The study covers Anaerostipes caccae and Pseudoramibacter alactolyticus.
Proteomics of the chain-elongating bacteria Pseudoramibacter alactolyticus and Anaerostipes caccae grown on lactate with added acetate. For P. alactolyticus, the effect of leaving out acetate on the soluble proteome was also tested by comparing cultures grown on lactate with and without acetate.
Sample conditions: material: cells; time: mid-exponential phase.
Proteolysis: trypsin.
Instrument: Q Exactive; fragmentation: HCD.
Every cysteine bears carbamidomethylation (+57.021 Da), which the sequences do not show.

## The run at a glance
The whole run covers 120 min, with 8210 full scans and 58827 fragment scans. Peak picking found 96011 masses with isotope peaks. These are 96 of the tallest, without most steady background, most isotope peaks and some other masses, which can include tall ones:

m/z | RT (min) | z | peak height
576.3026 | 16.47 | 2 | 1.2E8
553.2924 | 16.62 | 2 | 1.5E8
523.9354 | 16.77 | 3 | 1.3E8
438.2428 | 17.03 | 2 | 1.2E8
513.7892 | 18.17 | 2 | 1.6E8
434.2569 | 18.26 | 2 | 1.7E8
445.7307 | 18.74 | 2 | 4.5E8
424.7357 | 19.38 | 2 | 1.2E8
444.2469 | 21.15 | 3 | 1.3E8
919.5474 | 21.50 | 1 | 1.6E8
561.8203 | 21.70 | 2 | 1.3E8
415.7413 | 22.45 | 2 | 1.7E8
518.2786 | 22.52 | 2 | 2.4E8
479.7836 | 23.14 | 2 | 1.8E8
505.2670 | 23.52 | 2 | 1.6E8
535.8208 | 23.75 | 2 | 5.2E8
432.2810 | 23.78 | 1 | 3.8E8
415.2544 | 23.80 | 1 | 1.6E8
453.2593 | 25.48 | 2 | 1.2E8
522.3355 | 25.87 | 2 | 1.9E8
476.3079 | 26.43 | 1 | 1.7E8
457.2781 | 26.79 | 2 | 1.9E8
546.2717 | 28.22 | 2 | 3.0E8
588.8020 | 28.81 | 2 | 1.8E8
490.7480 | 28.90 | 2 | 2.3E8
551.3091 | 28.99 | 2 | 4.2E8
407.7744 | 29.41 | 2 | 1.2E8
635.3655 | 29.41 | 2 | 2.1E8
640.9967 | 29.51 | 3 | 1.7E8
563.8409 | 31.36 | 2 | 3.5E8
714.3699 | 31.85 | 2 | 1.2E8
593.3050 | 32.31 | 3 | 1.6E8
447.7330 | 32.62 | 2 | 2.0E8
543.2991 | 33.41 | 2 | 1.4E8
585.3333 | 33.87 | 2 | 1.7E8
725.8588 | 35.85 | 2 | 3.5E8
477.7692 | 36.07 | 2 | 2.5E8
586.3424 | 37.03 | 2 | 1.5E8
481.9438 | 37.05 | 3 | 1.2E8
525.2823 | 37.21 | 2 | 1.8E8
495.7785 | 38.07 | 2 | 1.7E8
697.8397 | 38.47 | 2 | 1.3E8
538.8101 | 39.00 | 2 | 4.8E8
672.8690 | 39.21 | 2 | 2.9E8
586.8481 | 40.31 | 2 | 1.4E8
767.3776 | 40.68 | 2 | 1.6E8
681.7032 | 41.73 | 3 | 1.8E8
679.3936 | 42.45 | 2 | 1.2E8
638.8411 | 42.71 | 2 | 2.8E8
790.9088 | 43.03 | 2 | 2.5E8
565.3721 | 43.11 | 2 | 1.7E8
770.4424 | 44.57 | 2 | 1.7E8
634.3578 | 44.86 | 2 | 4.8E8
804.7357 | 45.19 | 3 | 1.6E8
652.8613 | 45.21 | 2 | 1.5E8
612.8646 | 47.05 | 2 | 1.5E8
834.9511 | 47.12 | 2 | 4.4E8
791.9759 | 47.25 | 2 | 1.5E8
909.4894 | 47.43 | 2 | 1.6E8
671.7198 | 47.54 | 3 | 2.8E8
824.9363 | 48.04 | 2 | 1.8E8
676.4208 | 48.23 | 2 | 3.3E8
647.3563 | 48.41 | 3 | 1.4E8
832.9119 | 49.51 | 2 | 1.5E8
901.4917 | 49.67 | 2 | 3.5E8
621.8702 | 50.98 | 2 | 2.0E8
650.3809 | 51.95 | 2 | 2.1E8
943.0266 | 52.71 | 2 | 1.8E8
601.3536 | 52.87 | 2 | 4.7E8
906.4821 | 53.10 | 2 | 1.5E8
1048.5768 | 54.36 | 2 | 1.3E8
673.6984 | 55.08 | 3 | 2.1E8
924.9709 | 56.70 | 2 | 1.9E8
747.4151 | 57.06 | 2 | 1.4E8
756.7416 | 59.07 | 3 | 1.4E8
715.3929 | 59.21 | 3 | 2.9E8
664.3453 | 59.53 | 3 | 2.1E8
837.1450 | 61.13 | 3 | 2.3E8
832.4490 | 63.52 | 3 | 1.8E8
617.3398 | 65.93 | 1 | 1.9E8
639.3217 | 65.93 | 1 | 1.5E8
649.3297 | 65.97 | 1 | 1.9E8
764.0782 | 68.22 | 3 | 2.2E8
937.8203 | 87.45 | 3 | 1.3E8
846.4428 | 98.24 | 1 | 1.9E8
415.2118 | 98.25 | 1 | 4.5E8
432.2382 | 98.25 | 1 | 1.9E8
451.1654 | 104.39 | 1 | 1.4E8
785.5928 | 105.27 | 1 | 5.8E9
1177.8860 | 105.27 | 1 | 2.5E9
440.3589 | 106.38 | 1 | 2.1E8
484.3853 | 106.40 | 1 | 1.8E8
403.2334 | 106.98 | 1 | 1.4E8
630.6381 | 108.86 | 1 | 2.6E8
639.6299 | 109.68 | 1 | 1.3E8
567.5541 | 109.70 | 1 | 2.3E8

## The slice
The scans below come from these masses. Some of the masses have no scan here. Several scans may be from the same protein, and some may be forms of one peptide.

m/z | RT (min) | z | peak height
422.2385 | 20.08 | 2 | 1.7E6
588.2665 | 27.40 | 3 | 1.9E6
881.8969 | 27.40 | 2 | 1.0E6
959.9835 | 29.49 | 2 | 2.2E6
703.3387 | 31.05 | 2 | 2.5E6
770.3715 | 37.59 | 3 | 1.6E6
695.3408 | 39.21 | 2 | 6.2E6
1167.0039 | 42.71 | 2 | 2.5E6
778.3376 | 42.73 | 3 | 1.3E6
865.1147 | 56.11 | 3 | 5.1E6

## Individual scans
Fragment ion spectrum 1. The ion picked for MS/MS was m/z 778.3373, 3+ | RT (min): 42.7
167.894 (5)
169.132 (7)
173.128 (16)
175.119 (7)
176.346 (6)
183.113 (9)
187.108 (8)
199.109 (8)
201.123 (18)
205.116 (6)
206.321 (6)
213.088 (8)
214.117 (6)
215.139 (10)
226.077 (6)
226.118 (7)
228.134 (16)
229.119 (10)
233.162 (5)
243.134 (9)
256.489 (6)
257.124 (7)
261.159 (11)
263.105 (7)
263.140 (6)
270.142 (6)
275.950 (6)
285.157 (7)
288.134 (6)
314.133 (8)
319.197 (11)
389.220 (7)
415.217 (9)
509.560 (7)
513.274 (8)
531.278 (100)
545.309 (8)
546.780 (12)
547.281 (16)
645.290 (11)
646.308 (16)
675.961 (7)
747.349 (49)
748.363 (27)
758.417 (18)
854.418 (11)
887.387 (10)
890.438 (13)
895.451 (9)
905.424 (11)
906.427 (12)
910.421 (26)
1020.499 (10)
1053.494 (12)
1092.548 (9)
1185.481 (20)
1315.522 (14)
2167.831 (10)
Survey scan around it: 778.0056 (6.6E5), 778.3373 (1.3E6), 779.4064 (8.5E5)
Peaks accounted for:
m/z 319.197: y3 +TAK
m/z 531.278: y5 +PD
m/z 646.308: y6 +D
m/z 747.349: y7 +T
m/z 910.421: y8 +Y
m/z 1185.481: y10 +DC
m/z 228.134: b3 +GAV
m/z 285.157: b4 +G
m/z 201.123: y2-17
m/z 513.274: y5-18
m/z 887.387: b10-18
Proposed sequence: GAVGAEDFASLEDCYTDPDTAK via the M+1 peak
Match probability: 90%
Competing matches: -

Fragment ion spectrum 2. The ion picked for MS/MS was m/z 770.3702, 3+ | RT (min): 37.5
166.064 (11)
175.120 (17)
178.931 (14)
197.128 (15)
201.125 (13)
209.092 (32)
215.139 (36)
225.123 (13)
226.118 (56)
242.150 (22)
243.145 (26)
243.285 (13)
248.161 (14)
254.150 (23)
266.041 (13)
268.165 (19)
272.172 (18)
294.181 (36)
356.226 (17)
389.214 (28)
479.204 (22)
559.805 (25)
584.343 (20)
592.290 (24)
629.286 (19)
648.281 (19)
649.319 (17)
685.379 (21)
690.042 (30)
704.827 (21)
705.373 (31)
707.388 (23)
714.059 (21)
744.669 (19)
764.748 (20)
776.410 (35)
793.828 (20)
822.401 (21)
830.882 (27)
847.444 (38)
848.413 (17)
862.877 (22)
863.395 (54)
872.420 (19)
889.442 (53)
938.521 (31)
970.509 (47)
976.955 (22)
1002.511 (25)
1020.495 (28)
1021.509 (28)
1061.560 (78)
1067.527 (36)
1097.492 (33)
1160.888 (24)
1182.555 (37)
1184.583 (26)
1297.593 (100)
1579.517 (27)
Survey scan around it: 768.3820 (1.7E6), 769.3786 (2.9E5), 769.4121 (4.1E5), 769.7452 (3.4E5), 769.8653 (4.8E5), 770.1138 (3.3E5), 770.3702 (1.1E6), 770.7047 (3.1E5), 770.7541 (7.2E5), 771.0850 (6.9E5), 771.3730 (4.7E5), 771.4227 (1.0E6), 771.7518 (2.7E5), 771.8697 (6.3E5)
Peaks accounted for:
m/z 294.181: y2 +FK
m/z 1097.492: y11
m/z 862.877: y16^2
m/z 976.955: y18^2 +DI
m/z 243.145: b2 +NK
m/z 356.226: b3 +I
m/z 584.343: b5 +DI
m/z 830.882: y16-64^2
m/z 226.118: b2-17
Proposed sequence: NKIDIPFVM[Oxidation]HGGSGVSDEDFK via the M+1 peak
Match probability: 45%
Competing matches: -

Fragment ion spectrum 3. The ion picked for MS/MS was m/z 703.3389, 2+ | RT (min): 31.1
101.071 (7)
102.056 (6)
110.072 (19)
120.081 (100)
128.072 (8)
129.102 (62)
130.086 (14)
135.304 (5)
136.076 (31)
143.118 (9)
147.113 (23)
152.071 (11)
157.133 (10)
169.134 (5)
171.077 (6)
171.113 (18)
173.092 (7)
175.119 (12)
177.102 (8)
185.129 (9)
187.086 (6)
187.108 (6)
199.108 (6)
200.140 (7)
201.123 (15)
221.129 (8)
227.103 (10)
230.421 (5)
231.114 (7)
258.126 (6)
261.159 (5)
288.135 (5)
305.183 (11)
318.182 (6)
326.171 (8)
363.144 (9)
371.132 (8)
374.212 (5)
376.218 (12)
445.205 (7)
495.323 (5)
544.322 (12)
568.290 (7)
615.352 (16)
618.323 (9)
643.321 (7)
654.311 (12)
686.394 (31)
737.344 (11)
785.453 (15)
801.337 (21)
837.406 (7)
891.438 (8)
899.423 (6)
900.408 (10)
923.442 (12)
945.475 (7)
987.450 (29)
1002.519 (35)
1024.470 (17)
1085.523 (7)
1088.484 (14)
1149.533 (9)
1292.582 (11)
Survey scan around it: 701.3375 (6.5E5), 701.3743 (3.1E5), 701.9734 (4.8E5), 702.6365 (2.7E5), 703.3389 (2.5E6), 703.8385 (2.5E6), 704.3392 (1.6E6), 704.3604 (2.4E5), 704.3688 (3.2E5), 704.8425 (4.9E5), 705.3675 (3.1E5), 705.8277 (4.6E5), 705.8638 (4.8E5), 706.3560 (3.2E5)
Peaks accounted for:
m/z 147.113: y1 +K
m/z 305.183: y3 +SA
m/z 376.218: y4 +A
m/z 654.311: y6 +YD
m/z 801.337: y7 +M[Oxidation]
m/z 900.408: y8 +V
m/z 987.450: y9 +S
m/z 1088.484: y10 +T
m/z 1292.582: y12 +GF
m/z 171.113: b2 +LG
m/z 318.182: b3 +F
m/z 129.102: y1-18
m/z 130.086: y1-17
m/z 200.140: y2-18
m/z 201.123: y2-17
m/z 737.344: y7-64
m/z 923.442: y9-64
m/z 143.118: a2
m/z 120.081: immonium F
m/z 136.076: immonium Y
Proposed sequence: LGFTSVM[Oxidation]YDASAK
Match probability: 99%
Competing matches: -
Looks chimeric with: AWM[Oxidation]GCVAAGIAQR (2+, m/z 703.84): y1 175.119, b2 258.126, y3 374.212, y5 544.322, y7 686.394, y10 1002.519

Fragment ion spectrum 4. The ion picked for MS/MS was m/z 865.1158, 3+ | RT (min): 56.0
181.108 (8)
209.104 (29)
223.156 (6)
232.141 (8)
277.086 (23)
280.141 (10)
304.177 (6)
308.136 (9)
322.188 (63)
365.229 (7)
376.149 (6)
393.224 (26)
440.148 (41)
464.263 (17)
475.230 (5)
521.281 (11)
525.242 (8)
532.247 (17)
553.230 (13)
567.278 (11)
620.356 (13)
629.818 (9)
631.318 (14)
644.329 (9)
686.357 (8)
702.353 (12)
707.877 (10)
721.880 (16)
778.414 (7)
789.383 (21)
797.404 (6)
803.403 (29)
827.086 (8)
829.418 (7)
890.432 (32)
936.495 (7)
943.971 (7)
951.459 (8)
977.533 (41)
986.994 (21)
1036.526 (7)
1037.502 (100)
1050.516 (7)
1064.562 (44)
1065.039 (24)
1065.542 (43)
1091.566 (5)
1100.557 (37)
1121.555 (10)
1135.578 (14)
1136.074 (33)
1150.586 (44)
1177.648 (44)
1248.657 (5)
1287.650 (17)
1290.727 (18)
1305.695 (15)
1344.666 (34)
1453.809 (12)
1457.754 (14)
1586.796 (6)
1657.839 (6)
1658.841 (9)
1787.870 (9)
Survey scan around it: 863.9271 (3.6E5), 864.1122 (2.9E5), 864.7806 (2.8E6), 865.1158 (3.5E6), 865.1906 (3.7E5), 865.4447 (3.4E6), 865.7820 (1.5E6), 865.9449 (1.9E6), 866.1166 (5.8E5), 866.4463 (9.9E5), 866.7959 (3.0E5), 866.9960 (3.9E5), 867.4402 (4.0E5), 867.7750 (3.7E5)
Peaks accounted for:
m/z 232.141: y2 +GR
m/z 475.230: y5 +GGE
m/z 532.247: y6 +G
m/z 631.318: y7 +V
m/z 702.353: y8 +A
m/z 789.383: y9 +S
m/z 890.432: y10 +T
m/z 1037.502: y11 +F
m/z 1150.586: y12 +I
m/z 1287.650: y13 +H
m/z 644.329: y13^2
m/z 1344.666: y14 +G
m/z 1457.754: y15 +L
m/z 1586.796: y16 +E
m/z 1657.839: y17 +A
m/z 829.418: y17^2
m/z 986.994: y20^2 +SVE
m/z 1036.526: y21^2 +V
m/z 1065.039: y22^2 +G
m/z 1100.557: y23^2 +A
m/z 1136.074: y24^2 +A
m/z 803.403: y25^3 +H
m/z 827.086: y26^3 +A
m/z 322.188: b3 +IAH
m/z 393.224: b4 +A
m/z 464.263: b5 +A
m/z 521.281: b6 +G
m/z 620.356: b7 +V
m/z 1135.578: b12
m/z 1248.657: b13 +L
m/z 1305.695: b14 +G
m/z 721.880: b15^2 +H
m/z 778.414: b16^2 +I
m/z 567.278: y12-17^2
m/z 1091.566: y23-18^2
m/z 304.177: b3-18
m/z 365.229: a4
m/z 181.108: internal AH-28
m/z 209.104: internal AH
m/z 280.141: internal AHA
m/z 1065.542: y22^2 13C
m/z 1658.841: y17 13C
Proposed sequence: IAHAAGVSVEAELGHIFTSAVGGGEGR via the M+1 peak
Match probability: 99%
Competing matches: -

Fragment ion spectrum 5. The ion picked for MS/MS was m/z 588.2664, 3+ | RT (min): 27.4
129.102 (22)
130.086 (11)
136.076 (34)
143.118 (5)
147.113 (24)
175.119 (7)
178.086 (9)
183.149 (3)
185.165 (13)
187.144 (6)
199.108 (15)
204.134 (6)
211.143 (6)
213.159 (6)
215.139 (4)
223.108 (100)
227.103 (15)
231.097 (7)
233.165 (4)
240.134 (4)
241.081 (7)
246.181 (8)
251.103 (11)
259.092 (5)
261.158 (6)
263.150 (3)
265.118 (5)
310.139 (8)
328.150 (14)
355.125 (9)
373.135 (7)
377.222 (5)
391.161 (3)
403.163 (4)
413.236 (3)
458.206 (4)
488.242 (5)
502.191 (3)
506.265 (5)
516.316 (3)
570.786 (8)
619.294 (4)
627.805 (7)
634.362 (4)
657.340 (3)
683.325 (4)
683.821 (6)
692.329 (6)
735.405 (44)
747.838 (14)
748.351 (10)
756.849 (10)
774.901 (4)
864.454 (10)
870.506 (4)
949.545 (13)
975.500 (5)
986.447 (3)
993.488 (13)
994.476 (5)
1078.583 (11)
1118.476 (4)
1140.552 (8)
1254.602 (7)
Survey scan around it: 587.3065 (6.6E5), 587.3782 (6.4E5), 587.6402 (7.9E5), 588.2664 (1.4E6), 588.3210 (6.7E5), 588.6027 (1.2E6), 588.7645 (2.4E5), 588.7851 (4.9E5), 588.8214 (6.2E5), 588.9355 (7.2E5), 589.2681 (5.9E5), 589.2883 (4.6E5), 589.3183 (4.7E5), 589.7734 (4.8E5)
Peaks accounted for:
m/z 147.113: y1 +K
m/z 246.181: y2 +V
m/z 377.222: y3 +M
m/z 506.265: y4 +E
m/z 634.362: y5 +K
m/z 735.405: y6 +T
m/z 864.454: y7 +E
m/z 993.488: y8 +E
m/z 1140.552: y9 +F
m/z 570.786: y9^2
m/z 1254.602: y10 +N
m/z 627.805: y10^2
m/z 692.329: y11^2 +E
m/z 756.849: y12^2 +E
m/z 251.103: b2 +SY
m/z 129.102: y1-18
m/z 130.086: y1-17
m/z 488.242: y8-18^2
m/z 619.294: y10-17^2
m/z 683.325: y11-18^2
m/z 683.821: y11-17^2
m/z 747.838: y12-18^2
m/z 223.108: a2
m/z 231.097: internal ET
m/z 241.081: internal EE-18
m/z 259.092: internal EE
m/z 355.125: internal EEN-18
m/z 373.135: internal EEN
m/z 391.161: internal ENF
m/z 136.076: immonium Y
Proposed sequence: SYEENFEETKEMVK
Match probability: 99%
Competing matches: -

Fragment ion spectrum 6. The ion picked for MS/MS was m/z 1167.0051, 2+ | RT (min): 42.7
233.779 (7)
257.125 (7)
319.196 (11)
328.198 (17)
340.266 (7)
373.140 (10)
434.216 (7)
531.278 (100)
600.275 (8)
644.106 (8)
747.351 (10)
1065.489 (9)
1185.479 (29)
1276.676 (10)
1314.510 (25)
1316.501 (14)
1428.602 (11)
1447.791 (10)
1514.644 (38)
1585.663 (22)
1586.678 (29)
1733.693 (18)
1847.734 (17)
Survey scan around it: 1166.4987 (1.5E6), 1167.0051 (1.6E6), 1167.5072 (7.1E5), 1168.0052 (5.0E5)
Peaks accounted for:
m/z 319.196: y3 +TAK
m/z 434.216: y4 +D
m/z 531.278: y5 +P
m/z 747.351: y7 +TD
m/z 1185.479: y10 +DCY
m/z 1314.510: y11 +E
m/z 1514.644: y13 +SL
m/z 1847.734: y16 +DFA
m/z 1585.663: b15
m/z 1586.678: b15 13C
Proposed sequence: GAVGAEDFASLEDCYTDPDTAK via the M+1 peak
Match probability: 90%
Competing matches: -

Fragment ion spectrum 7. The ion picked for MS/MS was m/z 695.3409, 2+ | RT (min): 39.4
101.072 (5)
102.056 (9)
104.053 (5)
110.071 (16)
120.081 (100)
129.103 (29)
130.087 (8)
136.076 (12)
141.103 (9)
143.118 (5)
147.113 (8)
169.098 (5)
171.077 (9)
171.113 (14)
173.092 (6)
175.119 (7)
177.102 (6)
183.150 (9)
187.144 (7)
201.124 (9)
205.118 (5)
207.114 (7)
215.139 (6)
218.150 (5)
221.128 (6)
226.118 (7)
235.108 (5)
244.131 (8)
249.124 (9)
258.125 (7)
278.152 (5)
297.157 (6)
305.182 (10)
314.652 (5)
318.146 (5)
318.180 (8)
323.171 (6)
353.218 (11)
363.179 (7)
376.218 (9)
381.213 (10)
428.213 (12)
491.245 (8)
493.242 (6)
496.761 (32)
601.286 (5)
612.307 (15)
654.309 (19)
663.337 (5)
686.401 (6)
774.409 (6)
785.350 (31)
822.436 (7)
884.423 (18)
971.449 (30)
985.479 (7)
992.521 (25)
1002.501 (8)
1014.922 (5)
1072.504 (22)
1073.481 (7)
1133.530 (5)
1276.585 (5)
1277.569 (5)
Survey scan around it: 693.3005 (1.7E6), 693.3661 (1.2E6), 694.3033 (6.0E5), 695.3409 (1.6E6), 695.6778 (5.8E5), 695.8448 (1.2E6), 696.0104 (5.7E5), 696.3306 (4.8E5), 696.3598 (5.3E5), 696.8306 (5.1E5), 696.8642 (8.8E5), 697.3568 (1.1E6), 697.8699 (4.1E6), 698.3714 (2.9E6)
Compared with scan 3, the neutral mass is about 16.00 Da lighter. Shared peaks include that scan's b2, b3, y1, y3, y4 and y6. Shifted by that mass: scan 3's y7 to 785.350, y8 to 884.423, y9 to 971.449, y10 to 1072.504, y12 to 1276.585.
Peaks accounted for:
m/z 147.113: y1 +K
m/z 218.150: y2 +A
m/z 305.182: y3 +S
m/z 376.218: y4 +A
m/z 491.245: y5 +D
m/z 654.309: y6 +Y
m/z 785.350: y7 +M
m/z 884.423: y8 +V
m/z 971.449: y9 +S
m/z 1072.504: y10 +T
m/z 1276.585: y12 +GF
m/z 171.113: b2 +LG
m/z 318.180: b3 +F
m/z 129.103: y1-18
m/z 130.087: y1-17
m/z 201.124: y2-17
m/z 601.286: y11-18^2
m/z 143.118: a2
m/z 221.128: internal FT-28
m/z 249.124: internal FT
m/z 318.146: internal SVM
m/z 104.053: immonium M
m/z 120.081: immonium F
m/z 136.076: immonium Y
Proposed sequence: LGFTSVMYDASAK
Match probability: 99%
Competing matches: -

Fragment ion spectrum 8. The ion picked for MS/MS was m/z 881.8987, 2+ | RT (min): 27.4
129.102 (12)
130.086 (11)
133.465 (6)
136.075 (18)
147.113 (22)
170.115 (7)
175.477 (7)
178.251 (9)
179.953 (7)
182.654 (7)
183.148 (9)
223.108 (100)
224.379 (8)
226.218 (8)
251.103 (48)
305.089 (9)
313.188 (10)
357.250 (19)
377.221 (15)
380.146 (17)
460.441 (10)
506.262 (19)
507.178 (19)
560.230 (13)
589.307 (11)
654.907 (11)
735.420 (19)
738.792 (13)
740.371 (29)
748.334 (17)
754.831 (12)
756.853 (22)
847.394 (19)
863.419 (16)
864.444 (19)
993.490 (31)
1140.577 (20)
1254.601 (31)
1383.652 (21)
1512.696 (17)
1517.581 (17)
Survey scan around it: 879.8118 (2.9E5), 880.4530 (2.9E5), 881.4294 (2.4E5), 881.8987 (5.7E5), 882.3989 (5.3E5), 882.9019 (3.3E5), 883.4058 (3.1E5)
Same neutral mass as scan 5, in a different charge state and at about the same time. The peaks in common include that scan's y3, y4, y6, y7, y8, y9, y10 and y12^2.
Peaks accounted for:
m/z 147.113: y1 +K
m/z 377.221: y3 +MV
m/z 506.262: y4 +E
m/z 735.420: y6 +TK
m/z 864.444: y7 +E
m/z 993.490: y8 +E
m/z 1140.577: y9 +F
m/z 1254.601: y10 +N
m/z 1383.652: y11 +E
m/z 1512.696: y12 +E
m/z 756.853: y12^2
m/z 251.103: b2 +SY
m/z 380.146: b3 +E
m/z 1517.581: b12
m/z 129.102: y1-18
m/z 130.086: y1-17
m/z 748.334: y12-17^2
m/z 223.108: a2
m/z 136.075: immonium Y
Proposed sequence: SYEENFEETKEMVK
Match probability: 99%
Competing matches: -

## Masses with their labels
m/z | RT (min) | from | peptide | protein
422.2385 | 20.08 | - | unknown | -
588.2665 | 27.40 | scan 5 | SYEENFEETKEMVK | Ketose-bisphosphate aldolase (B0MGG1)
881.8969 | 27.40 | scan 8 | SYEENFEETKEMVK | Ketose-bisphosphate aldolase (B0MGG1)
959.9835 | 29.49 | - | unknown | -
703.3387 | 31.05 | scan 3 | LGFTSVM[Oxidation]YDASAK | Ketose-bisphosphate aldolase (B0MGG1)
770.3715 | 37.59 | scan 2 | NKIDIPFVM[Oxidation]HGGSGVSDEDFK via the M+1 peak (only a guess) | Ketose-bisphosphate aldolase (B0MGG1), if the peptide is right
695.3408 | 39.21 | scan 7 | LGFTSVMYDASAK | Ketose-bisphosphate aldolase (B0MGG1)
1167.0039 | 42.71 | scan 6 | GAVGAEDFASLEDCYTDPDTAK via the M+1 peak | Ketose-bisphosphate aldolase (B0MGG1)
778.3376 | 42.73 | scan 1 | GAVGAEDFASLEDCYTDPDTAK via the M+1 peak | Ketose-bisphosphate aldolase (B0MGG1)
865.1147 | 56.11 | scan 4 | IAHAAGVSVEAELGHIFTSAVGGGEGR via the M+1 peak | Ketose-bisphosphate aldolase (B0MGG1)

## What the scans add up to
- Scans 1, 3, 4, 5, 6, 7 and 8: 4 peptides of Ketose-bisphosphate aldolase (ANACAC_02672, B0MGG1, Anaerostipes caccae). These scans cover residues 95-170 of its 294 residues. Scan 2 may belong here too.